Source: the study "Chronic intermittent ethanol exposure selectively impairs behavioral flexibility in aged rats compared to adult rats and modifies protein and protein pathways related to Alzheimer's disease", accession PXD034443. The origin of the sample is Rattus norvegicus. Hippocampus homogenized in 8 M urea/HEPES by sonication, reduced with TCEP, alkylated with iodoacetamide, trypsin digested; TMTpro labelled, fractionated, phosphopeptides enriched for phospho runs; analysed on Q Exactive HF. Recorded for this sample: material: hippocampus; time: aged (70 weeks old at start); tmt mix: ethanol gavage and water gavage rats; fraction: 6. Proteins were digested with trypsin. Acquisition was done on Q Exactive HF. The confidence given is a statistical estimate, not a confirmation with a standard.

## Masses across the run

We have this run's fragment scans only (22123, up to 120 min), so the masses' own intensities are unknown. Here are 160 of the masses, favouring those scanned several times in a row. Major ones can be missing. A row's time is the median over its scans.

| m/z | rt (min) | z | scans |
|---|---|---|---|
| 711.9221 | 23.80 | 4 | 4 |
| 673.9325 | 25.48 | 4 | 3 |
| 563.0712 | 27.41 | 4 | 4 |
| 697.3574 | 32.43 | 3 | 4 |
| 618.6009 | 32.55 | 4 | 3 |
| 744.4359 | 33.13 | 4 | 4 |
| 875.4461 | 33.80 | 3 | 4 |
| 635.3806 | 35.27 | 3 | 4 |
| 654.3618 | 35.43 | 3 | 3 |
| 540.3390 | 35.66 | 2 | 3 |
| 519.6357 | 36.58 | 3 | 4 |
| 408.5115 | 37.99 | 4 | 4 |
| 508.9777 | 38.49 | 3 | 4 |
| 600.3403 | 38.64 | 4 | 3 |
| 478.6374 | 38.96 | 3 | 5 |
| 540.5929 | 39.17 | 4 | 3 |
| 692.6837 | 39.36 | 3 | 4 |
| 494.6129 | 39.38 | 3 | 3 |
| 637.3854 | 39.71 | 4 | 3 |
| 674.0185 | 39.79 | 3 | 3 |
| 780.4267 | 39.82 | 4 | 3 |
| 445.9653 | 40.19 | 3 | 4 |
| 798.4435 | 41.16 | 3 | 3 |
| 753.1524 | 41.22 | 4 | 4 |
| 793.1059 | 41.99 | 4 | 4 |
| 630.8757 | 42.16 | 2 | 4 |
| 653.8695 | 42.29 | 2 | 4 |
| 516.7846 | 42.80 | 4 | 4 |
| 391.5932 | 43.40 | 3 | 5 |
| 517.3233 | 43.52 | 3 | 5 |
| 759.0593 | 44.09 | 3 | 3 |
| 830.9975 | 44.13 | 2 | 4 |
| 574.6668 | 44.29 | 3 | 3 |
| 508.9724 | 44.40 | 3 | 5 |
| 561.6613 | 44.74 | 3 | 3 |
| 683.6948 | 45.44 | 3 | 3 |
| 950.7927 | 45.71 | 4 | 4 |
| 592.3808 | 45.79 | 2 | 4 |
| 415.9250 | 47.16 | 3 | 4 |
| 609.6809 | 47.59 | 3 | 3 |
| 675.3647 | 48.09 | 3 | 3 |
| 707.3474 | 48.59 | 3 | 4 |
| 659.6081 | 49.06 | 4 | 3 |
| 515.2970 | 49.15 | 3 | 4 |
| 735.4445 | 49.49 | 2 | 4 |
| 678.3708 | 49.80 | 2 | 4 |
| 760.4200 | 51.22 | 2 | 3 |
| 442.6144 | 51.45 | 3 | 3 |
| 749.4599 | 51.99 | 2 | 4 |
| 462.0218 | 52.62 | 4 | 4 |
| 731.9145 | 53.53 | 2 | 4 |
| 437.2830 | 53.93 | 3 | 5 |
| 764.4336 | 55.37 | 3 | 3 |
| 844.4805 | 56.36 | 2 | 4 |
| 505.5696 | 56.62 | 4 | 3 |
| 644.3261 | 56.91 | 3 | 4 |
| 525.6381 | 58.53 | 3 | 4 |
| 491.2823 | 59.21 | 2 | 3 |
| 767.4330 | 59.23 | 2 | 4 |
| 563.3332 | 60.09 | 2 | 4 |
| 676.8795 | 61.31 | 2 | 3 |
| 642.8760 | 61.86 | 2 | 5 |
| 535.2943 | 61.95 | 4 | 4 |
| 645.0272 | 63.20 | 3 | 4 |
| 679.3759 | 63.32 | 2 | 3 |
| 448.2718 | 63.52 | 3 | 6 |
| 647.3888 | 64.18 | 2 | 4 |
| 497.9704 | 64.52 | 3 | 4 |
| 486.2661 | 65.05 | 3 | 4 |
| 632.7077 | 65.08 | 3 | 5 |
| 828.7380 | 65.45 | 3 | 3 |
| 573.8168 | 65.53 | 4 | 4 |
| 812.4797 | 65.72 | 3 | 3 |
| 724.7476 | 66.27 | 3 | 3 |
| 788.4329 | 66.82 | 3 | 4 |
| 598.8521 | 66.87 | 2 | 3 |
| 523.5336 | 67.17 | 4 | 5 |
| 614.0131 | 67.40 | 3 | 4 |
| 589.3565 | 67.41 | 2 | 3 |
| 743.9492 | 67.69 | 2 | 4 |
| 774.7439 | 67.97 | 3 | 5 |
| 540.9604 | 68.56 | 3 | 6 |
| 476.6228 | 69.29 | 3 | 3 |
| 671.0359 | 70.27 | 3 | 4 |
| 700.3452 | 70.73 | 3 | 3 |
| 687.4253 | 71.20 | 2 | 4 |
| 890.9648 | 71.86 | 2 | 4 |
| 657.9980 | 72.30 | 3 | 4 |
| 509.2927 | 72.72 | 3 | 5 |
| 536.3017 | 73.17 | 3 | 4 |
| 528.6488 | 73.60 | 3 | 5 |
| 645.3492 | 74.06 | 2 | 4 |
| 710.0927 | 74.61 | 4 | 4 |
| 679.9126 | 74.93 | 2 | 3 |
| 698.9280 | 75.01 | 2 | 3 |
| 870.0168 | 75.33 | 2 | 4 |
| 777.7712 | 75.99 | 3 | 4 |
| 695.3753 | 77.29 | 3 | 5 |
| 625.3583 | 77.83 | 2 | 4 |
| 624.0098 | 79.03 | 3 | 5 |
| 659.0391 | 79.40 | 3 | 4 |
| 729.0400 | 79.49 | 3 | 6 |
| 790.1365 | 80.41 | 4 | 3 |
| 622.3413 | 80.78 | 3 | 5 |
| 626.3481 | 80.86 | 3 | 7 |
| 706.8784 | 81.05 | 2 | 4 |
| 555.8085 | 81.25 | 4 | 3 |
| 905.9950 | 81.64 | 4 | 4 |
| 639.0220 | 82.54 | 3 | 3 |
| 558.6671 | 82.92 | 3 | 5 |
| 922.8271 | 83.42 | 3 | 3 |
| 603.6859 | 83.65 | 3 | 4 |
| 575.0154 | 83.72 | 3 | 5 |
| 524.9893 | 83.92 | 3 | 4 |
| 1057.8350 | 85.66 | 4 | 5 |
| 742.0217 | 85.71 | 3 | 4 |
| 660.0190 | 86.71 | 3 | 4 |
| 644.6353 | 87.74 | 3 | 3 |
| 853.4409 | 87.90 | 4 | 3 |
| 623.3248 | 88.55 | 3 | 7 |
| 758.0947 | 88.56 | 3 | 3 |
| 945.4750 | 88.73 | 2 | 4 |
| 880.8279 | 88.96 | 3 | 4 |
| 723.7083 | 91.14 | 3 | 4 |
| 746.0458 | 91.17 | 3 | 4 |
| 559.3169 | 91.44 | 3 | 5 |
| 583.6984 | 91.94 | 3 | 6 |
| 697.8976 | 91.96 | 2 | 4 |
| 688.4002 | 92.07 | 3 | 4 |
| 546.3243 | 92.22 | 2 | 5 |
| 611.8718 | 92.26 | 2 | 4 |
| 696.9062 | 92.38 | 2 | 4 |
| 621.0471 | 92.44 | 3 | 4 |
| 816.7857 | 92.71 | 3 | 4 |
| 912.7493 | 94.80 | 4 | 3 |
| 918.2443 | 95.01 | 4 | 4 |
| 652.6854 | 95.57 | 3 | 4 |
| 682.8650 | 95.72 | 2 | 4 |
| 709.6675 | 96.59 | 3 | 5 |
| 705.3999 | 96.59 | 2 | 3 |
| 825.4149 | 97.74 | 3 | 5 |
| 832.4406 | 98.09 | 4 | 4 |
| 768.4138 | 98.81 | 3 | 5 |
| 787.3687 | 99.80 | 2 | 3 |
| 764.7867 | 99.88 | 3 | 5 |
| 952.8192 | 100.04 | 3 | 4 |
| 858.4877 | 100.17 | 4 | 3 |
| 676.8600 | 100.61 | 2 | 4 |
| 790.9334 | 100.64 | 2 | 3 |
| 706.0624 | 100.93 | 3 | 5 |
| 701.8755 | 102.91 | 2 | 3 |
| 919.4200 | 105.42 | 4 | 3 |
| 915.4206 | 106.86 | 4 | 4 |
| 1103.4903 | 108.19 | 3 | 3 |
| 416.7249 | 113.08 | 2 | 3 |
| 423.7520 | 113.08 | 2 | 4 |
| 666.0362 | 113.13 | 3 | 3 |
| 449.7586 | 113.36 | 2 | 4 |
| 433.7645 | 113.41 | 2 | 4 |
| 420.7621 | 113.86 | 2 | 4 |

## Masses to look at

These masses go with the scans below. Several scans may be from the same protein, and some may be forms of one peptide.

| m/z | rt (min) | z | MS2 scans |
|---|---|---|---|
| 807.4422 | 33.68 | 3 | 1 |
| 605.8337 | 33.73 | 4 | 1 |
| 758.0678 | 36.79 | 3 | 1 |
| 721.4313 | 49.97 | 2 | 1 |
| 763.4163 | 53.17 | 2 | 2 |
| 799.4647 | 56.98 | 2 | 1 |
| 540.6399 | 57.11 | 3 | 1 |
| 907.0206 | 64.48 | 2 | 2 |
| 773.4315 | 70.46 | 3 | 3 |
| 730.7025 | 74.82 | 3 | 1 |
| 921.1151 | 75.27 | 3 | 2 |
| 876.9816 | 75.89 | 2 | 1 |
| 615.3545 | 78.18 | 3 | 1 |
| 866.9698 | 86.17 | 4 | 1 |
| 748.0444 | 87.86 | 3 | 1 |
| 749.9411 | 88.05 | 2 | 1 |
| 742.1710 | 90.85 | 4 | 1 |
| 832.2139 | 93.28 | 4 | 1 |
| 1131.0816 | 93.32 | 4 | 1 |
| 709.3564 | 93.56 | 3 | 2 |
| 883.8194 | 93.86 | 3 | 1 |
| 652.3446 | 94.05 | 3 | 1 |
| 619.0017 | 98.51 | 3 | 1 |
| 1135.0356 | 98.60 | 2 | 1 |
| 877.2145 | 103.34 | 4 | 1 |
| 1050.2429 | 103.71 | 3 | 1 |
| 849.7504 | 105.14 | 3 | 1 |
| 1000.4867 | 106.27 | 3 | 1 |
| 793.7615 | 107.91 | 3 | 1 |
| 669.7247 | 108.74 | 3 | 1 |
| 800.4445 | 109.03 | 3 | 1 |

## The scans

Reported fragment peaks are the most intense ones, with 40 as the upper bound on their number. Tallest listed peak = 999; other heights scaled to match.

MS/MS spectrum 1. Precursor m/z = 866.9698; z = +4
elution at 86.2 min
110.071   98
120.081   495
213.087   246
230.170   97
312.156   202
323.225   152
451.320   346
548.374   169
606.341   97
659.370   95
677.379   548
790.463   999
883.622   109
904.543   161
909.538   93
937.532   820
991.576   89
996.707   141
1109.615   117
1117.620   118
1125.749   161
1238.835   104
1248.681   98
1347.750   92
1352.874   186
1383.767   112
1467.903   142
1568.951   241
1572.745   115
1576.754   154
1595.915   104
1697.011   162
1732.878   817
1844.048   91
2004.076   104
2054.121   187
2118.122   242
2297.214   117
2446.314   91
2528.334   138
Ion assignments:
- y1, 451.320
- y2, 883.622
- y3, 996.707
- y4, 1125.749
- y5, 1238.835
- y6, 1352.874
- y7, 1467.903
- y8, 1568.951
- y9, 1697.011
- y10, 1844.048
- y11, 2004.076
- y12, 2118.122
- y16, 2528.334
- b3, 606.341
- b4, 677.379
- b5, 790.463
- b6, 937.532
- b9, 1248.681
- b10, 1347.750
- y12-CH4SO, 2054.121
- b4-H2O, 659.370
- a6, 909.538
- internal PD, 213.087
- internal PDV, 312.156
- imm F, 120.081
Ranked matches:
* [+304.2071]-DVSALFPDVVNC[+57.0215]M[+15.9949]QTDNLELK[+304.2071]K[+304.2071] | high, 99%

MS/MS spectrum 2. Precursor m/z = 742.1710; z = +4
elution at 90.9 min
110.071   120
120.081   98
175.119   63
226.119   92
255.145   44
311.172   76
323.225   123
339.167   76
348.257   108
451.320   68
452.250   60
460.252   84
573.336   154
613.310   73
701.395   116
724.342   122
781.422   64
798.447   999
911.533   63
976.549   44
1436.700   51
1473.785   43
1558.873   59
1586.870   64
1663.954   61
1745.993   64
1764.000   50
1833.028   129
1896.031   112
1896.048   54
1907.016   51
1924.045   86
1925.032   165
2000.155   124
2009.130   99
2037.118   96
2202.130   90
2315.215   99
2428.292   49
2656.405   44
Ion assignments:
- y1, 175.119
- y4, 460.252
- y5, 573.336
- y6, 701.395
- y7, 798.447
- y8, 911.533
- y2-NH3, 255.145
- y7-NH3, 781.422
- b13-NH3, 1663.954
- b14-H2O, 1764.000
- b15-H2O, 1924.045
- b15-NH3, 1925.032
- b16-H2O, 2037.118
- internal PQ, 226.119
- imm H, 110.071
- imm F, 120.081
Ranked matches:
* [+304.2071]-QGGLLVNFHPSILTC[+57.0215]LLPQLTSPR | fairly high, 90%

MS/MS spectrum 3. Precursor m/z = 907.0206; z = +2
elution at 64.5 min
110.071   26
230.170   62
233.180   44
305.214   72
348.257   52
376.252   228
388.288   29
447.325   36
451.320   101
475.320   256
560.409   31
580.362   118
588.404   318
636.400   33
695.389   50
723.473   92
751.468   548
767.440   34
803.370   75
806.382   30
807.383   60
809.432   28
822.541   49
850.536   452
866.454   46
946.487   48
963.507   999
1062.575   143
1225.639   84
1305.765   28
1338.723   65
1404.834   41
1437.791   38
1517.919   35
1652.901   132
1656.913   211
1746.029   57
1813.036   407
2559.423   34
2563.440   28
Ion assignments:
- y1, 451.320
- y2, 580.362
- y3, 695.389
- y4, 809.432
- y5, 866.454
- y6, 963.507
- y7, 1062.575
- y8, 1225.639
- y9, 1338.723
- y10, 1437.791
- b1, 376.252
- b2, 475.320
- b3, 588.404
- b4, 751.468
- b5, 850.536
- y6-NH3, 946.487
- a1, 348.257
- a2, 447.325
- a3, 560.409
- a4, 723.473
- a5, 822.541
- parent, 1813.036
- intact tag, 305.214
Ranked matches:
* [+304.2071]-AVLYVPGNDEK[+304.2071] | high, 99%

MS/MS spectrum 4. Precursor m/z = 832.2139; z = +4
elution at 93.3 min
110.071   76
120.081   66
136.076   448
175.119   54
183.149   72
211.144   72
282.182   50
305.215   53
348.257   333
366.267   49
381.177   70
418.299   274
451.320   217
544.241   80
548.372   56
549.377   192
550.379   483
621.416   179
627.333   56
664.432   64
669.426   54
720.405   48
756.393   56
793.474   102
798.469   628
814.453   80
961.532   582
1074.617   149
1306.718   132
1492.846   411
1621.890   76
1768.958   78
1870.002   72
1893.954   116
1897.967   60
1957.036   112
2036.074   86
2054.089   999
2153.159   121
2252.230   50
Ion assignments:
- y1, 175.119
- y6, 720.405
- y10, 1492.846
- y11, 1621.890
- y12, 1768.958
- y13, 1870.002
- y14, 1957.036
- y15, 2054.089
- y16, 2153.159
- y17, 2252.230
- b1, 418.299
- b4, 669.426
- b5, 798.469
- b6, 961.532
- b7, 1074.617
- y15-H2O, 2036.074
- internal PPGE, 381.177
- internal PPGEY, 544.241
- imm F, 120.081
- imm Y, 136.076
- intact tag, 305.215
Ranked matches:
* [+304.2071]-LPPGEYIVVPSTFEPNK[+304.2071]EGDFLLR | high, 99%

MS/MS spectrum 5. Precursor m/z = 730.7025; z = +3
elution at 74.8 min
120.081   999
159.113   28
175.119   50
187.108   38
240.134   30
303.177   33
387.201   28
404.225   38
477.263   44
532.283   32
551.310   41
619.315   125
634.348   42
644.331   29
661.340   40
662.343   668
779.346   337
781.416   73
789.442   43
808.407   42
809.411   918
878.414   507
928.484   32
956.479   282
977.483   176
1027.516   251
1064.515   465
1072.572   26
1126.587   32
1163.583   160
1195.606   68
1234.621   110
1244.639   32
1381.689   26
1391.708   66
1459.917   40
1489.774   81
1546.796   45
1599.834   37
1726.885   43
Ion assignments:
- y1, 175.119
- y3, 303.177
- y4, 404.225
- y5, 532.283
- y6, 619.315
- y7, 779.346
- y8, 878.414
- y9, 977.483
- y10, 1064.515
- y11, 1163.583
- y12, 1234.621
- y13, 1381.689
- b2, 477.263
- b4, 662.343
- b5, 809.411
- b6, 956.479
- b7, 1027.516
- b8, 1126.587
- y4-NH3, 387.201
- b4-H2O, 644.331
- b9-H2O, 1195.606
- a4, 634.348
- a5, 781.416
- a6, 928.484
- internal VS-CO, 159.113
- internal VS, 187.108
- imm F, 120.081
Ranked matches:
* [+304.2071]-GDGQFFAVSVVC[+57.0215]SQTGAR | high, 99%

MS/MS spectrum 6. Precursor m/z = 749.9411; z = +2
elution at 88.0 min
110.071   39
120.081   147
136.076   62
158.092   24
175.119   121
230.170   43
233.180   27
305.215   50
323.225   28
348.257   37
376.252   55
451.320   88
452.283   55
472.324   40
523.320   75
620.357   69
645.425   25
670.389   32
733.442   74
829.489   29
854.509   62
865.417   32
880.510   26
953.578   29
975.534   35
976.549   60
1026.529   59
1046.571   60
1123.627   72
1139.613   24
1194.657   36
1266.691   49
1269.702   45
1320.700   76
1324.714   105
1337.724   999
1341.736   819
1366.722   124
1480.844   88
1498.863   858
Ion assignments:
- y1, 175.119
- y8, 829.489
- y9, 976.549
- y10, 1123.627
- b1, 376.252
- b2, 523.320
- b3, 670.389
- b5, 854.509
- b6, 953.578
- y1-NH3, 158.092
- a1, 348.257
- parent, 1498.863
- imm F, 120.081
- intact tag, 305.215
Ranked matches:
* [+304.2071]-AFFALVTNGVR | high, 99%

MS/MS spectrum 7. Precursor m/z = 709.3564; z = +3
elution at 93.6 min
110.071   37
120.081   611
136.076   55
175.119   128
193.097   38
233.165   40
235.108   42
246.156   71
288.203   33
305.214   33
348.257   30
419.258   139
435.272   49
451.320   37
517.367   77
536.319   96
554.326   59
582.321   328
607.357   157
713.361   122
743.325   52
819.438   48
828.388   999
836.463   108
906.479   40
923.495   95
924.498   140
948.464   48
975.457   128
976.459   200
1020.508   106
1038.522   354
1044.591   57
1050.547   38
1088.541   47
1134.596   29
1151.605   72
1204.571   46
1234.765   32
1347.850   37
Ion assignments:
- y1, 175.119
- y2, 288.203
- y3, 435.272
- y4, 536.319
- y5, 607.357
- y7, 836.463
- y8, 923.495
- y9, 1038.522
- y10, 1151.605
- b1, 419.258
- b2, 582.321
- b3, 713.361
- b4, 828.388
- b5, 975.457
- b6, 1088.541
- y7-NH3, 819.438
- y9-H2O, 1020.508
- a2, 554.326
- imm F, 120.081
- imm Y, 136.076
- intact tag, 305.214
Ranked matches:
* [+304.2071]-NYMDFLDSQTATFIR | high, 99%

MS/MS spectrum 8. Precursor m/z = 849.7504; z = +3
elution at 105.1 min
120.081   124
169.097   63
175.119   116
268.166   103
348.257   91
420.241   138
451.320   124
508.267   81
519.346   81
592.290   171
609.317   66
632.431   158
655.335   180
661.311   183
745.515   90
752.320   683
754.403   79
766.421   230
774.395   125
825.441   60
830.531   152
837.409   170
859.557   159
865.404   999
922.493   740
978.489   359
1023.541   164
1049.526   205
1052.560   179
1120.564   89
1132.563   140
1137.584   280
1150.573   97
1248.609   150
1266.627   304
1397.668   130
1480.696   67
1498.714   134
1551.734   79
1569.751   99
Ion assignments:
- y1, 175.119
- y3, 508.267
- y4, 655.335
- y5, 754.403
- y6, 825.441
- y7, 922.493
- y8, 1023.541
- y9, 1137.584
- y10, 1266.627
- y11, 1397.668
- y12, 1498.714
- y13, 1569.751
- b1, 420.241
- b3, 592.290
- b4, 752.320
- b5, 865.404
- b6, 978.489
- b7, 1049.526
- b8, 1150.573
- y9-NH3, 1120.564
- y10-H2O, 1248.609
- y12-H2O, 1480.696
- y13-H2O, 1551.734
- b8-H2O, 1132.563
- a5, 837.409
- internal PA, 169.097
- internal PAV, 268.166
- imm F, 120.081
Ranked matches:
* [+304.2071]-N[+0.9840]GDC[+57.0215]IIATMENTPAVFFWR | high, 99%

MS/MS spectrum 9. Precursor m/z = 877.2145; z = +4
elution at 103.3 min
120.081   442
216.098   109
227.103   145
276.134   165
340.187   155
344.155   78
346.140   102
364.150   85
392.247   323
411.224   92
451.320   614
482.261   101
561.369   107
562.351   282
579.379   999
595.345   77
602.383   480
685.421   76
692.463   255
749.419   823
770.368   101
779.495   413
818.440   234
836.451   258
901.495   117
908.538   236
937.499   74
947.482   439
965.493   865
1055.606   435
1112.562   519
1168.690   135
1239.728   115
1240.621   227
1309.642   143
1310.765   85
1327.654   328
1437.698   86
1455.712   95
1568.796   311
Ion assignments:
- y1, 451.320
- y2, 579.379
- y3, 692.463
- y4, 779.495
- y5, 908.538
- y6, 1055.606
- y7, 1168.690
- y8, 1239.728
- y9, 1310.765
- b1, 392.247
- b3, 602.383
- b4, 749.419
- b5, 836.451
- b6, 965.493
- b7, 1112.562
- b8, 1240.621
- b9, 1327.654
- b10, 1455.712
- b11, 1568.796
- y2-H2O, 561.369
- y2-NH3, 562.351
- b4-CH4SO, 685.421
- b5-H2O, 818.440
- b6-CH4SO, 901.495
- b6-H2O, 947.482
- b9-H2O, 1309.642
- b10-H2O, 1437.698
- a6, 937.499
- internal QS, 216.098
- internal PE, 227.103
- internal FQ, 276.134
- internal PEL, 340.187
- internal QSQ, 344.155
- internal SEF-H2O, 346.140
- internal SEF, 364.150
- internal PELA, 411.224
- internal PELAA, 482.261
- internal PELAAI, 595.345
- imm F, 120.081
Ranked matches:
* [+304.2071]-SPLM[+15.9949]SEFQSQISSNPELAAIFESIQK[+304.2071] | high, 99%

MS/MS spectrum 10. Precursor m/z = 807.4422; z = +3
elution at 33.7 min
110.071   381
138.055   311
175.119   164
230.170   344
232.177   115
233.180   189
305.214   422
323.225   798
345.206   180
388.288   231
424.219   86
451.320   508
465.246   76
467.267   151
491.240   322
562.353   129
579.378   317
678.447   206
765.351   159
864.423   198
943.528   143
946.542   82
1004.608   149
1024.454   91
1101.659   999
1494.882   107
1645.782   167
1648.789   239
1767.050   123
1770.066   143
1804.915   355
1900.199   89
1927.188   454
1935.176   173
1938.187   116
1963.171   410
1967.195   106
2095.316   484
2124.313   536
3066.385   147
Ion assignments:
- y1, 451.320
- imm H, 110.071
- intact tag, 305.214
Ranked matches:
* [+304.2071]-NPVHNGHALLMQDTHK[+304.2071] | low, 60%

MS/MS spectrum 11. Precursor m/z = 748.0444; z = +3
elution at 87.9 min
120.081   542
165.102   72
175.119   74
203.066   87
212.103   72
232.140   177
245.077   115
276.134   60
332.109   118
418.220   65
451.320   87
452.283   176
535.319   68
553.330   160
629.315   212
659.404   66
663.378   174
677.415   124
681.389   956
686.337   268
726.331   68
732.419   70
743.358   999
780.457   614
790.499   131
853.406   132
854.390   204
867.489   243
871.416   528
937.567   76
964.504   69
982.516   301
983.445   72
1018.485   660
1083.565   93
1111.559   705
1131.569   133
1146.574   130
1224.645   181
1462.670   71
Ion assignments:
- y1, 175.119
- y2, 232.140
- y3, 418.220
- y5, 629.315
- y6, 686.337
- y7, 743.358
- y8, 871.416
- y9, 1018.485
- y10, 1131.569
- y13, 1462.670
- b1, 452.283
- b2, 553.330
- b3, 681.389
- b4, 780.457
- b5, 867.489
- b6, 982.516
- b7, 1111.559
- b8, 1224.645
- y7-NH3, 726.331
- y8-NH3, 854.390
- b2-H2O, 535.319
- b3-H2O, 663.378
- b6-H2O, 964.504
- a7, 1083.565
- internal SD, 203.066
- internal PN, 212.103
- internal DE, 245.077
- internal FQ, 276.134
- internal SDE, 332.109
- imm F, 120.081
Ranked matches:
* [+304.2071]-FTQVSDELFQGGPNWGR | high, 99%

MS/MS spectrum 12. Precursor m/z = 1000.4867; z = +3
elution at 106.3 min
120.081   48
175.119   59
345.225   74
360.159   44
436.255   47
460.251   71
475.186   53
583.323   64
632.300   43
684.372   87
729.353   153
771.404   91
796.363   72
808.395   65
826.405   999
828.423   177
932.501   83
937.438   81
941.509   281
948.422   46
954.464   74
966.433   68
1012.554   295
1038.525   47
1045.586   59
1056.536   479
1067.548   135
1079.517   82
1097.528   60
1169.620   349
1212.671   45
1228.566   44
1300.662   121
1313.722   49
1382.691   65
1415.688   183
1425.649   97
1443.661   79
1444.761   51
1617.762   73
Ion assignments:
- y1, 175.119
- y3, 345.225
- y4, 460.251
- y6, 632.300
- y7, 729.353
- y8, 826.405
- y9, 954.464
- y10, 1067.548
- y13, 1382.691
- b1, 436.255
- b2, 583.323
- b3, 684.372
- b4, 771.404
- b5, 828.423
- b6, 941.509
- b7, 1056.536
- b8, 1169.620
- b9, 1300.662
- b10, 1415.688
- b12, 1617.762
- y8-H2O, 808.395
- y9-NH3, 937.438
- b7-H2O, 1038.525
- internal DLM, 360.159
- internal DLMD, 475.186
- imm F, 120.081
Ranked matches:
* [+304.2071]-MFTSGIDLMDMASDILQPPGDDVAR | high, 99%

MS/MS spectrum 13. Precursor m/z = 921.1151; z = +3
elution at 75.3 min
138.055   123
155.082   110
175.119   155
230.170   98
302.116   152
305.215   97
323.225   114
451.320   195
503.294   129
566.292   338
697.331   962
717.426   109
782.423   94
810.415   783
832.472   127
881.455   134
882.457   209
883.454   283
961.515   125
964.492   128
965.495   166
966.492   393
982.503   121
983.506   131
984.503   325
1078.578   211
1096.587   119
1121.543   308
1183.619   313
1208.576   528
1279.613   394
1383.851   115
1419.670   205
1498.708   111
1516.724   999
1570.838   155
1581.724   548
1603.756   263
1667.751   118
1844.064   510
Ion assignments:
- y1, 175.119
- y4, 503.294
- y6, 717.426
- b2, 566.292
- b3, 697.331
- b4, 810.415
- b5, 881.455
- b6, 982.503
- b6-H2O, 964.492
- a4, 782.423
- internal PGM[+15.9949], 302.116
- intact tag, 305.215
- b6 iso1, 983.506
Ranked matches:
* [+304.2071]-TC[+57.0215]MIATISPGM[+15.9949]ASC[+57.0215]ENTLNTLR | fairly high, 90%

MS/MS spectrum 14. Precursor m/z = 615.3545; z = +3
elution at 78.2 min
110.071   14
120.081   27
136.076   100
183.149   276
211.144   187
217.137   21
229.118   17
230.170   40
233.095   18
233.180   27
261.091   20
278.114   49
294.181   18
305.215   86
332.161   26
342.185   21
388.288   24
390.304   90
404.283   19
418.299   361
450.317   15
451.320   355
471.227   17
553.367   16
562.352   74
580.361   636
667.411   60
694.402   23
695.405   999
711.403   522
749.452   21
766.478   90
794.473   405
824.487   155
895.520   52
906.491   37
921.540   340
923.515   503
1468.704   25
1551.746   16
Ion assignments:
- y1, 451.320
- y2, 580.361
- y3, 711.403
- y4, 824.487
- y5, 921.540
- b1, 418.299
- b3, 695.405
- b4, 794.473
- b5, 923.515
- y2-H2O, 562.352
- b5-NH3, 906.491
- a1, 390.304
- a2, 553.367
- a3, 667.411
- a4, 766.478
- a5, 895.520
- internal PL-CO, 183.149
- internal PL, 211.144
- internal VE, 229.118
- internal ME-CO, 233.095
- internal ME, 261.091
- internal YN, 278.114
- internal PLM, 342.185
- internal EPLM, 471.227
- imm Y, 136.076
- intact tag, 305.215
Ranked matches:
* [+304.2071]-IYNVEPLMEK[+304.2071] | high, 99%

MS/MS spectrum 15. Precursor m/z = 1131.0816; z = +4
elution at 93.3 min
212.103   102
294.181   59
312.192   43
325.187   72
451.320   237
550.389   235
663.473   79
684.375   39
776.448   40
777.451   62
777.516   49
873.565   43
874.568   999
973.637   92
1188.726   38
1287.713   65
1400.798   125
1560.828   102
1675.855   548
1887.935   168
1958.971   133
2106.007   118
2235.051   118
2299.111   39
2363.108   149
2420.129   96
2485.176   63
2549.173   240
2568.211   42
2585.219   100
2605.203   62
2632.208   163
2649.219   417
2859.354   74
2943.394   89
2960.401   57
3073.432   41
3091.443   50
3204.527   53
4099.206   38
Ion assignments:
- y1, 451.320
- y2, 550.389
- y3, 663.473
- y4, 777.516
- y5, 874.568
- y6, 973.637
- y8, 1188.726
- b8, 1287.713
- b9, 1400.798
- b10, 1560.828
- b11, 1675.855
- b13, 1887.935
- b14, 1958.971
- b15, 2106.007
- b16, 2235.051
- b17, 2363.108
- b18, 2420.129
- b19, 2549.173
- b17-CH4SO, 2299.111
- b19-CH4SO, 2485.176
- b20-H2O, 2632.208
- b23-H2O, 2943.394
- internal PN, 212.103
- internal TPL-H2O, 294.181
- internal TPL, 312.192
- internal PVQ, 325.187
- internal PLTMLQ, 684.375
Ranked matches:
* [+304.2071]-QTRPVQSWLC[+57.0215]DPDAM[+15.9949]EQGETPLTMLQSQVPNIVK[+304.2071] | high, 99%

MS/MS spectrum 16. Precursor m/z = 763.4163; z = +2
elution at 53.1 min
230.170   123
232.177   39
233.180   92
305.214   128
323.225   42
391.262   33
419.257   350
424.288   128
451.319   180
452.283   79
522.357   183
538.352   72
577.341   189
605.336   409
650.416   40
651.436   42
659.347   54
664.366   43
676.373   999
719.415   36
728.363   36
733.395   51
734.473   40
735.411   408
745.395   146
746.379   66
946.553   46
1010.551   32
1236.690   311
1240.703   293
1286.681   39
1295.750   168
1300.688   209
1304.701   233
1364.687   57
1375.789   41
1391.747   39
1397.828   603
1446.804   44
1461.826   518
Ion assignments:
- y1, 451.319
- y2, 538.352
- y3, 651.436
- b1, 452.283
- b3, 728.363
- y4-CH4SO, 734.473
- y6-CH4SO, 1010.551
- b3-CH4SO, 664.366
- a1, 424.288
- intact tag, 305.214
Ranked matches:
* [+304.2071]-FM[+15.9949]EM[+15.9949]LSK[+304.2071] | fairly high, 90%

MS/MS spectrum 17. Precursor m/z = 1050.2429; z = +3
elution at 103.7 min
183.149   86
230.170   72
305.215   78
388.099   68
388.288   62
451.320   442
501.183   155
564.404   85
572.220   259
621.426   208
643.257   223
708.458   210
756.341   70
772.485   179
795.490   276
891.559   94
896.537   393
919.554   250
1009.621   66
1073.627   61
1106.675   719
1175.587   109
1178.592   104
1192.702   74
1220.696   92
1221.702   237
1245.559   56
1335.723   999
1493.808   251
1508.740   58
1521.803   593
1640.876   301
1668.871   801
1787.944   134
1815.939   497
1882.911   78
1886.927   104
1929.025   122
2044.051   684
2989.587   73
Ion assignments:
- y11, 1220.696
- b12, 1929.025
- b13, 2044.051
- y14-H2O, 1521.803
- intact tag, 305.215
Ranked matches:
* [+304.2071]-K[+304.2071]DRPWGSSSFTADRAAYAVSVIR | low, 60%

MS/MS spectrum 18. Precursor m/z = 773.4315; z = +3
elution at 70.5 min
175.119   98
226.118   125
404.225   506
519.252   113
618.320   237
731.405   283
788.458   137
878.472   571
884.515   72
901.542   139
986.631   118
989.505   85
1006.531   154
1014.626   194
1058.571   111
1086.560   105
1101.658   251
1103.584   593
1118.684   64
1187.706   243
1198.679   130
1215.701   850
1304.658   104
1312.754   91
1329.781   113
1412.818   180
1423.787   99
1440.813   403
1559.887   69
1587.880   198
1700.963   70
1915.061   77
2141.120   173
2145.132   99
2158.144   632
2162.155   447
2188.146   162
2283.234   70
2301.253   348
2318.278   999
Ion assignments:
- y1, 175.119
- y4, 404.225
- y5, 519.252
- y6, 618.320
- y7, 731.405
- y8, 878.472
- y9, 1006.531
- y10, 1103.584
- y12, 1304.658
- b4, 788.458
- b5, 901.542
- b6, 1014.626
- b7, 1101.658
- b8, 1215.701
- b9, 1312.754
- b10, 1440.813
- b11, 1587.880
- b12, 1700.963
- b14, 1915.061
- y9-NH3, 989.505
- y10-NH3, 1086.560
- b5-NH3, 884.515
- b8-NH3, 1198.679
- b10-NH3, 1423.787
- a6, 986.631
- a8, 1187.706
- a10, 1412.818
- a11, 1559.887
- parent, 2318.278
- internal PQ, 226.118
Ranked matches:
* [+304.2071]-RPTELLSNPQFIVDGATR | high, 99%

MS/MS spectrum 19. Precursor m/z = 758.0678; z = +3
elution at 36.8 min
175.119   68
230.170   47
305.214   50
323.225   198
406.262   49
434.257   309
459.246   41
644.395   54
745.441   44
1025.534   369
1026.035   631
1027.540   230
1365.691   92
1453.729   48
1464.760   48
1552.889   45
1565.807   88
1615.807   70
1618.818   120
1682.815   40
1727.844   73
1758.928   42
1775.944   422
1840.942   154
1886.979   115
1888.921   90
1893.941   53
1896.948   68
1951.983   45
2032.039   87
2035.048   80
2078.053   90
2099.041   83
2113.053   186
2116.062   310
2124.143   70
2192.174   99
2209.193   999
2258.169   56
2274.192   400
Ion assignments: none
Ranked matches: unassigned

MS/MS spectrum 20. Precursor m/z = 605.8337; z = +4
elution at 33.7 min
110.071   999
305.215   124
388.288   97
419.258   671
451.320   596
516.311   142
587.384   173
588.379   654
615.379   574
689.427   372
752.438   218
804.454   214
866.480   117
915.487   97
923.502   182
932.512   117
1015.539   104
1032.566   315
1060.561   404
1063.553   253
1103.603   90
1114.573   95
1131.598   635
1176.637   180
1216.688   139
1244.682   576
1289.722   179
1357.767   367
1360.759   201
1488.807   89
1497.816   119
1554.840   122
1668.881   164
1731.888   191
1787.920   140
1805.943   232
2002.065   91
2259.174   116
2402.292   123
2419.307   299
Ion assignments:
- y1, 451.320
- y2, 588.379
- y3, 689.427
- y4, 804.454
- y5, 932.512
- y6, 1063.553
- y7, 1176.637
- y8, 1289.722
- y9, 1360.759
- y10, 1497.816
- y11, 1554.840
- y12, 1668.881
- y13, 1805.943
- y15, 2002.065
- b1, 419.258
- b2, 516.311
- b3, 615.379
- b4, 752.438
- b5, 866.480
- b6, 923.502
- b7, 1060.561
- b8, 1131.598
- b9, 1244.682
- b10, 1357.767
- b11, 1488.807
- b13, 1731.888
- y5-NH3, 915.487
- y13-H2O, 1787.920
- b8-NH3, 1114.573
- a3, 587.384
- a7, 1032.566
- a8, 1103.603
- a9, 1216.688
- imm H, 110.071
- intact tag, 305.215
Ranked matches:
* [+304.2071]-NPVHNGHALLMQDTHK[+304.2071] | high, 99%

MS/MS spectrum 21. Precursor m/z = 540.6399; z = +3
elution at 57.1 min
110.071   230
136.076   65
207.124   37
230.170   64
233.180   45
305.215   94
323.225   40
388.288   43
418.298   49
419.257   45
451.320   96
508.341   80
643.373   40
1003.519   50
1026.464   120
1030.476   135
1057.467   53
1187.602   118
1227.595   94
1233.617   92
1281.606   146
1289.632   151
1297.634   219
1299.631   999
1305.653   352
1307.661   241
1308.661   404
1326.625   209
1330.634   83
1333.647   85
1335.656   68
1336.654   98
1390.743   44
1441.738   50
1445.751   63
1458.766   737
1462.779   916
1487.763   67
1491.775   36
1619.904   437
Ion assignments:
- y1, 451.320
- y2, 508.341
- y6, 1003.519
- b1, 419.257
- parent, 1619.904
- intact tag, 305.215
Ranked matches:
* [+304.2071]-NVVAEC[+57.0215]LGK[+304.2071] with a sodium ion in place of a proton (+21.982 Da); the site is not settled | low, 40%

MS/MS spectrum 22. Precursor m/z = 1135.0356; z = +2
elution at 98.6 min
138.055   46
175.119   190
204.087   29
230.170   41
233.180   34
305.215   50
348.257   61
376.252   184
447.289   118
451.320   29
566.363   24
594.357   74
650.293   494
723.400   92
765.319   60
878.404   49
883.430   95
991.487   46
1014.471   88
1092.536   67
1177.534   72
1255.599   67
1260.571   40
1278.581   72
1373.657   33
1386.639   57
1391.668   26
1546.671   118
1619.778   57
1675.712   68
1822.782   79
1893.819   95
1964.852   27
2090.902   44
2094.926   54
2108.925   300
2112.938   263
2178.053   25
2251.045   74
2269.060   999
Ion assignments:
- y1, 175.119
- y5, 650.293
- y6, 765.319
- y7, 878.404
- y8, 991.487
- y9, 1092.536
- y10, 1255.599
- y11, 1386.639
- y12, 1546.671
- y13, 1675.712
- y14, 1822.782
- y15, 1893.819
- b1, 376.252
- b2, 447.289
- b3, 594.357
- b4, 723.400
- b5, 883.430
- b6, 1014.471
- b7, 1177.534
- b8, 1278.581
- b9, 1391.668
- b11, 1619.778
- b8-H2O, 1260.571
- b9-H2O, 1373.657
- a1, 348.257
- a3, 566.363
- parent, 2269.060
- intact tag, 305.215
Ranked matches:
* [+304.2071]-AAFEC[+57.0215]MYTLLDSC[+57.0215]LDR | high, 99%

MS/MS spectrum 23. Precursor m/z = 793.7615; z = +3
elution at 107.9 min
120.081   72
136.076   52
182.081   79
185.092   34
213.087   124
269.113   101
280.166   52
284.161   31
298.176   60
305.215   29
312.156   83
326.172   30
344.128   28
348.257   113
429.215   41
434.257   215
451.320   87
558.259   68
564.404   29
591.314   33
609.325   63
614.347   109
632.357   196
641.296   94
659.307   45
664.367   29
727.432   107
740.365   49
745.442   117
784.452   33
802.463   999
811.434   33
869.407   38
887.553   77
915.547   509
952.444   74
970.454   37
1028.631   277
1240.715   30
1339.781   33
Ion assignments:
- y1, 182.081
- y2, 269.113
- b1, 434.257
- b3, 632.357
- b4, 745.442
- b5, 802.463
- b6, 915.547
- b7, 1028.631
- b9, 1240.715
- b10, 1339.781
- b3-H2O, 614.347
- b4-H2O, 727.432
- b5-H2O, 784.452
- a6, 887.553
- internal PS, 185.092
- internal PD, 213.087
- internal PSL-H2O, 280.166
- internal VPS, 284.161
- internal PSL, 298.176
- internal PDV, 312.156
- internal LPD, 326.172
- internal PSLM, 429.215
- internal PSLME, 558.259
- internal PDVPSL, 609.325
- internal PSLMET, 659.307
- imm Y, 136.076
- intact tag, 305.215
Ranked matches:
* [+304.2071]-EPTLGLLPDVPSLMETLSY | high, 99%

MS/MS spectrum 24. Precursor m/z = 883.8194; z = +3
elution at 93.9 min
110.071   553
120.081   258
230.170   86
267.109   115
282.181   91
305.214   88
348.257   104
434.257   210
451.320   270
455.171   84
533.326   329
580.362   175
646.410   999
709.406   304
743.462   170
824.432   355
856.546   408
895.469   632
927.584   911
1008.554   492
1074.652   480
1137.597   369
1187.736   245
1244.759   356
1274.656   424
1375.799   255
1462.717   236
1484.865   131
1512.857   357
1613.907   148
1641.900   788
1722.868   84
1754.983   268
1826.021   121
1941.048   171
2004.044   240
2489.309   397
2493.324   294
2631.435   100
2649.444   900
Ion assignments:
- y1, 451.320
- y2, 580.362
- y3, 709.406
- y4, 824.432
- y5, 895.469
- y6, 1008.554
- y7, 1137.597
- y8, 1274.656
- y10, 1462.717
- y12, 1722.868
- y15, 2004.044
- b1, 434.257
- b2, 533.326
- b3, 646.410
- b4, 743.462
- b5, 856.546
- b6, 927.584
- b7, 1074.652
- b8, 1187.736
- b9, 1244.759
- b10, 1375.799
- b11, 1512.857
- b12, 1641.900
- b13, 1754.983
- b14, 1826.021
- b15, 1941.048
- a11, 1484.865
- a12, 1613.907
- parent, 2649.444
- internal HE, 267.109
- internal PLA, 282.181
- internal GMHE, 455.171
- imm H, 110.071
- imm F, 120.081
- intact tag, 305.214
Ranked matches:
* [+304.2071]-EVLPLAFLGMHEIADEEK[+304.2071] | high, 99%

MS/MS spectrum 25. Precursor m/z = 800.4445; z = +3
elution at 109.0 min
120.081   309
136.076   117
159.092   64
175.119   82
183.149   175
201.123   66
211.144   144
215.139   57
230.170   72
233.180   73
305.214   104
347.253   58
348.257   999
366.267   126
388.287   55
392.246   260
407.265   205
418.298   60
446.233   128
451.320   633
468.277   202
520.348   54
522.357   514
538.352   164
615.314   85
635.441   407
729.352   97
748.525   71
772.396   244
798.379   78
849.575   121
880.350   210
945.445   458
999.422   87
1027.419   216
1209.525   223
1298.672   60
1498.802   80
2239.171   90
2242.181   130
Ion assignments:
- y1, 451.320
- y2, 522.357
- y3, 635.441
- y4, 748.525
- y5, 849.575
- b1, 468.277
- b2, 615.314
- b3, 729.352
- b4, 880.350
- b5, 1027.419
- b7-H2O, 1209.525
- a5, 999.422
- internal PL-CO, 183.149
- internal LS, 201.123
- internal PL, 211.144
- internal LT, 215.139
- imm F, 120.081
- imm Y, 136.076
- intact tag, 305.214
Ranked matches:
* [+304.2071]-YM[+15.9949]NC[+47.9847]FLSPLLTLLAK[+304.2071] | fairly high, 90%

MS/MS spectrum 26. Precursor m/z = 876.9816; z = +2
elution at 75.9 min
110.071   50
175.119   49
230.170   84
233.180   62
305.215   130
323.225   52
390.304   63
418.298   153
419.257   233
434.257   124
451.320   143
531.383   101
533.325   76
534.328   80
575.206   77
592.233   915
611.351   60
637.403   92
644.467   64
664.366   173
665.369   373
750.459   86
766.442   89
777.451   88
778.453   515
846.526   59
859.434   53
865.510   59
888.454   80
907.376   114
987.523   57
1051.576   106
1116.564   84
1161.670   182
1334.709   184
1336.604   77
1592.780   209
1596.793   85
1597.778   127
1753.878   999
Ion assignments:
- y1, 451.320
- y2, 637.403
- y3, 766.442
- y4, 865.510
- y6, 1051.576
- y8, 1334.709
- b1, 419.257
- b5, 888.454
- b6, 987.523
- b7, 1116.564
- intact tag, 305.215
Ranked matches:
* [+304.2071]-NPWGEVEWK[+304.2071] | high, 99%

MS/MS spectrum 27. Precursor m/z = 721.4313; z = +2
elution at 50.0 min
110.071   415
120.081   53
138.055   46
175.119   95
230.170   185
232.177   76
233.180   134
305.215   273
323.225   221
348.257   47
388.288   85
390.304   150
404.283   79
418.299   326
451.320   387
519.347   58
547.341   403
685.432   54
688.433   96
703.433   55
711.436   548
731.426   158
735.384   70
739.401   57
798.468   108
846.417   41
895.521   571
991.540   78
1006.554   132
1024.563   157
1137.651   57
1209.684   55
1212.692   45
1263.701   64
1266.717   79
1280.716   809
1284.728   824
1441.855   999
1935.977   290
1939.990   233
Ion assignments:
- y1, 451.320
- y3, 711.436
- y4, 798.468
- y5, 895.521
- y6, 1024.563
- b1, 418.299
- b2, 547.341
- b4, 731.426
- b6, 991.540
- y6-H2O, 1006.554
- a1, 390.304
- a2, 519.347
- a4, 703.433
- parent, 1441.855
- intact tag, 305.215
Ranked matches:
* [+304.2071]-IEPSPYK[+304.2071] | high, 99%

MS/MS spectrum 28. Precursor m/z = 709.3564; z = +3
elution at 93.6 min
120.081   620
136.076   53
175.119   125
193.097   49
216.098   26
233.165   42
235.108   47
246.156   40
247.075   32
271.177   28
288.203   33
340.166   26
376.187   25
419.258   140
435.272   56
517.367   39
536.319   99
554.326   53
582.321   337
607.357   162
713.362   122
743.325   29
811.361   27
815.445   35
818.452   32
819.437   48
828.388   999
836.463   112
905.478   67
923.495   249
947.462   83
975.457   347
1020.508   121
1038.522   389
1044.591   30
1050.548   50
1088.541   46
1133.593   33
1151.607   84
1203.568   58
The same precursor as scan 7 and at about the same time. Recurring here: scan 7's y2, y3, y4, y5, y7, y8, y9 and y10.
Ion assignments:
- y1, 175.119
- y2, 288.203
- y3, 435.272
- y4, 536.319
- y5, 607.357
- y7, 836.463
- y8, 923.495
- y9, 1038.522
- y10, 1151.607
- b1, 419.258
- b2, 582.321
- b3, 713.362
- b4, 828.388
- b5, 975.457
- b6, 1088.541
- b7, 1203.568
- y2-NH3, 271.177
- y7-H2O, 818.452
- y7-NH3, 819.437
- y8-H2O, 905.478
- y9-H2O, 1020.508
- y10-H2O, 1133.593
- b4-NH3, 811.361
- a2, 554.326
- a5, 947.462
- internal SQ, 216.098
- internal MD, 247.075
- internal DFL, 376.187
- imm F, 120.081
- imm Y, 136.076
Ranked matches:
* [+304.2071]-NYMDFLDSQTATFIR | high, 99%

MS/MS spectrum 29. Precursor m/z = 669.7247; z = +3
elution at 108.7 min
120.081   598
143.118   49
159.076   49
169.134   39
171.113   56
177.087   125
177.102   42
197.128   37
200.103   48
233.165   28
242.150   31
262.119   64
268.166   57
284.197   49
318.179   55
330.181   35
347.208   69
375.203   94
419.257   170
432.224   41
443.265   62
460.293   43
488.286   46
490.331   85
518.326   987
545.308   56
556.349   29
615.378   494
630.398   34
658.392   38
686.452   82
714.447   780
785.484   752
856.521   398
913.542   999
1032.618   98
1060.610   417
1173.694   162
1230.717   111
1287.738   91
Ion assignments:
- y2, 177.087
- b1, 419.257
- b2, 518.326
- b3, 615.378
- b4, 714.447
- b5, 785.484
- b6, 856.521
- b7, 913.542
- b8, 1060.610
- b9, 1173.694
- b10, 1230.717
- b11, 1287.738
- y2-H2O, 159.076
- a2, 490.331
- a4, 686.452
- a8, 1032.618
- internal VA-CO, 143.118
- internal VP-CO, 169.134
- internal VA, 171.113
- internal VP, 197.128
- internal AAG, 200.103
- internal VAA, 242.150
- internal GGF, 262.119
- internal PVA, 268.166
- internal LLG, 284.197
- internal GFL, 318.179
- internal GFLG, 375.203
- imm F, 120.081
Ranked matches:
* [+304.2071]-NVPVAAGFLGGFLLGLAS | high, 99%

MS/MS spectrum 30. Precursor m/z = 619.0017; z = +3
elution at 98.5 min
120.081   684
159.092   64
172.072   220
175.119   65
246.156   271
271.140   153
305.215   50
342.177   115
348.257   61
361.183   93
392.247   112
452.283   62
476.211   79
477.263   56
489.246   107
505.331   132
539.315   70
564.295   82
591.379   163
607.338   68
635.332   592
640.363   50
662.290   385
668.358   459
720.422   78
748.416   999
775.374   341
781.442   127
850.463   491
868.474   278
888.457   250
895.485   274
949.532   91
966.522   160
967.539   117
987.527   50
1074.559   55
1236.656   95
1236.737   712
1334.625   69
Ion assignments:
- y1, 175.119
- y2, 246.156
- y3, 361.183
- y4, 476.211
- y5, 662.290
- y6, 775.374
- y7, 888.457
- y8, 987.527
- y9, 1074.559
- b1, 452.283
- b2, 539.315
- b3, 668.358
- b4, 781.442
- b5, 868.474
- b6, 967.539
- b5-H2O, 850.463
- b6-H2O, 949.532
- a3, 640.363
- imm F, 120.081
- imm W, 159.092
- intact tag, 305.215
Ranked matches:
* [+304.2071]-FSEISVLIWDDAR | high, 99%

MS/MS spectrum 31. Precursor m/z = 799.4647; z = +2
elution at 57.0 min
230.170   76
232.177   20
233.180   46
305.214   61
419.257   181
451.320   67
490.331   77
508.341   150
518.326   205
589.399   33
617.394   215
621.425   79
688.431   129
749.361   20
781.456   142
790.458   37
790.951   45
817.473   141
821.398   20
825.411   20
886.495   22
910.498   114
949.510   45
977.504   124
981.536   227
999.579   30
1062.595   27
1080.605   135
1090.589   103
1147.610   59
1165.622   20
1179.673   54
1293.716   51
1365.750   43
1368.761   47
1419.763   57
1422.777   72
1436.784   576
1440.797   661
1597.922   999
Ion assignments:
- y1, 451.320
- y2, 508.341
- y3, 621.425
- y4, 781.456
- y5, 910.498
- y6, 981.536
- y7, 1080.605
- y8, 1179.673
- b1, 419.257
- b2, 518.326
- b3, 617.394
- b4, 688.431
- b5, 817.473
- b6, 977.504
- b7, 1090.589
- b8, 1147.610
- y7-H2O, 1062.595
- a2, 490.331
- a3, 589.399
- a6, 949.510
- parent-H2O++, 790.458
- parent-NH3++, 790.951
- parent, 1597.922
- intact tag, 305.214
Ranked matches:
* [+304.2071]-NVVAEC[+57.0215]LGK[+304.2071] | high, 99%

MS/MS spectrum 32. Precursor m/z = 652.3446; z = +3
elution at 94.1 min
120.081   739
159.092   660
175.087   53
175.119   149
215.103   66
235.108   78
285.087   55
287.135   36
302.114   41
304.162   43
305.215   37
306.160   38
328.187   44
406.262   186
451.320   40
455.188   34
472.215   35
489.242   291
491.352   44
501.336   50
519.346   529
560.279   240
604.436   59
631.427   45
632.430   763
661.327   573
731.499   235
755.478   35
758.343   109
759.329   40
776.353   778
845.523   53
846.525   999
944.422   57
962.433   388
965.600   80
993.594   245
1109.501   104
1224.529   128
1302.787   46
Ion assignments:
- y1, 175.119
- y2, 304.162
- y4, 489.242
- y5, 560.279
- y6, 661.327
- y7, 776.353
- y8, 962.433
- y9, 1109.501
- y10, 1224.529
- b1, 406.262
- b2, 519.346
- b3, 632.430
- b4, 731.499
- b5, 846.525
- b6, 993.594
- y2-NH3, 287.135
- y4-NH3, 472.215
- y7-H2O, 758.343
- y7-NH3, 759.329
- y8-H2O, 944.422
- b2-H2O, 501.336
- a2, 491.352
- a3, 604.436
- a6, 965.600
- internal VD, 215.103
- internal WD, 302.114
- internal LVD, 328.187
- imm F, 120.081
- imm W, 159.092
- intact tag, 305.215
Ranked matches:
* [+304.2071]-TILVDFWDTAGQER | high, 99%

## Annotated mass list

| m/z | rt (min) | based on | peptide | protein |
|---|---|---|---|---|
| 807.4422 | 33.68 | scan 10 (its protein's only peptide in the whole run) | [+304.2071]-NPVHNGHALLMQDTHK[+304.2071] (uncertain) | Papss1, if the peptide is right (rests on one peptide) |
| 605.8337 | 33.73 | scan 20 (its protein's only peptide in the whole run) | [+304.2071]-NPVHNGHALLMQDTHK[+304.2071] | Papss1 (rests on one peptide) |
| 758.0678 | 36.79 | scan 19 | no label | - |
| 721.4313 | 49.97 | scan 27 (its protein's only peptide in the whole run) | [+304.2071]-IEPSPYK[+304.2071] | Tm9sf2 (rests on one peptide) |
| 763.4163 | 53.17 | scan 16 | [+304.2071]-FM[+15.9949]EM[+15.9949]LSK[+304.2071] | Ap1b1 |
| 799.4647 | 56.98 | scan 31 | [+304.2071]-NVVAEC[+57.0215]LGK[+304.2071] | Cand1 |
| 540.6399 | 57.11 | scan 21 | [+304.2071]-NVVAEC[+57.0215]LGK[+304.2071] plus a sodium ion in place of a proton (+21.982 Da), site not determined (only a guess) | Cand1, if the peptide is right |
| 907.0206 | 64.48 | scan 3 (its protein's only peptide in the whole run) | [+304.2071]-AVLYVPGNDEK[+304.2071] | Clybl (rests on one peptide) |
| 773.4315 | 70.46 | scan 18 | [+304.2071]-RPTELLSNPQFIVDGATR | Capn1 |
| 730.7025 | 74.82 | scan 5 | [+304.2071]-GDGQFFAVSVVC[+57.0215]SQTGAR | Elp1 |
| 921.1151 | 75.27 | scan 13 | [+304.2071]-TC[+57.0215]MIATISPGM[+15.9949]ASC[+57.0215]ENTLNTLR | Kif2a |
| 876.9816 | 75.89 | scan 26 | [+304.2071]-NPWGEVEWK[+304.2071] | Capn1 |
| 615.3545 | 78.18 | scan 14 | [+304.2071]-IYNVEPLMEK[+304.2071] | Wdr45 |
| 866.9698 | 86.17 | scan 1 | [+304.2071]-DVSALFPDVVNC[+57.0215]M[+15.9949]QTDNLELK[+304.2071]K[+304.2071] | Ap1b1 |
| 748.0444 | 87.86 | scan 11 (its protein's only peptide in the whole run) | [+304.2071]-FTQVSDELFQGGPNWGR | Bcl2l2 (rests on one peptide) |
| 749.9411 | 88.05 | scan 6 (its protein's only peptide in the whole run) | [+304.2071]-AFFALVTNGVR | Prkag1 (rests on one peptide) |
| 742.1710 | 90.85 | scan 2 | [+304.2071]-QGGLLVNFHPSILTC[+57.0215]LLPQLTSPR | Cand1 |
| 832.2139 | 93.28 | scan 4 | [+304.2071]-LPPGEYIVVPSTFEPNK[+304.2071]EGDFLLR | Capn1 |
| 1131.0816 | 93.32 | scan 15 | [+304.2071]-QTRPVQSWLC[+57.0215]DPDAM[+15.9949]EQGETPLTMLQSQVPNIVK[+304.2071] | Cand1 |
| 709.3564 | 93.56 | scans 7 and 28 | [+304.2071]-NYMDFLDSQTATFIR | Elp1 |
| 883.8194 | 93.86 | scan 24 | [+304.2071]-EVLPLAFLGMHEIADEEK[+304.2071] | Ecpas |
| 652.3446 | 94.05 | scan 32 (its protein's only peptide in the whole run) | [+304.2071]-TILVDFWDTAGQER | Rabl2 (rests on one peptide) |
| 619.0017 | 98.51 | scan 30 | [+304.2071]-FSEISVLIWDDAR | Wdr45 |
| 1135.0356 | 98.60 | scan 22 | [+304.2071]-AAFEC[+57.0215]MYTLLDSC[+57.0215]LDR | Cand1 |
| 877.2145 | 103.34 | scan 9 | [+304.2071]-SPLM[+15.9949]SEFQSQISSNPELAAIFESIQK[+304.2071] | Cand1 |
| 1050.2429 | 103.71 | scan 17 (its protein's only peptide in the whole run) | [+304.2071]-K[+304.2071]DRPWGSSSFTADRAAYAVSVIR (uncertain) | Zdbf2, if the peptide is right (rests on one peptide) |
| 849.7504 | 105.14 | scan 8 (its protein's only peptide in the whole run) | [+304.2071]-N[+0.9840]GDC[+57.0215]IIATMENTPAVFFWR | Nwd2 (rests on one peptide) |
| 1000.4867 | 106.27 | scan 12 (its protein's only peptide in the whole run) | [+304.2071]-MFTSGIDLMDMASDILQPPGDDVAR | Ech1 (rests on one peptide) |
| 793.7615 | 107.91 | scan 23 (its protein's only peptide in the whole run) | [+304.2071]-EPTLGLLPDVPSLMETLSY | Mboat7 (rests on one peptide) |
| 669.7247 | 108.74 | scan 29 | [+304.2071]-NVPVAAGFLGGFLLGLAS | Fundc2 |
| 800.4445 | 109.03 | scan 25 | [+304.2071]-YM[+15.9949]NC[+47.9847]FLSPLLTLLAK[+304.2071] | Atg9a |

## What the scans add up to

- Scans 1 and 16: 2 peptides of AP-1 complex subunit beta-1 (Ap1b1, P52303). These scans cover residues 46-67 and 266-272 of its 949 residues.
- Scans 2, 9, 15, 22 and 31: 5 peptides of Cullin-associated NEDD8-dissociated protein 1 (Cand1, P97536). These scans cover residues 165-188, 404-437, 949-957, 1084-1099 and 1192-1217 of its 1230 residues. Scan 21 may belong here too.
- Scans 4, 18 and 26: 3 peptides of Calpain-1 catalytic subunit (Capn1, P97571). These scans cover residues 87-104, 296-304 and 488-511 of its 713 residues.
- Scans 5, 7 and 28: 2 peptides of Elongator complex protein 1 (Elp1, Q8VHU4). These scans cover residues 202-219 and 1118-1132 of its 1331 residues.
- Scans 14 and 30: 2 peptides of WD repeat domain phosphoinositide-interacting protein 4 (Wdr45, Q5U2Y0). These scans cover residues 31-40 and 74-86 of its 309 residues.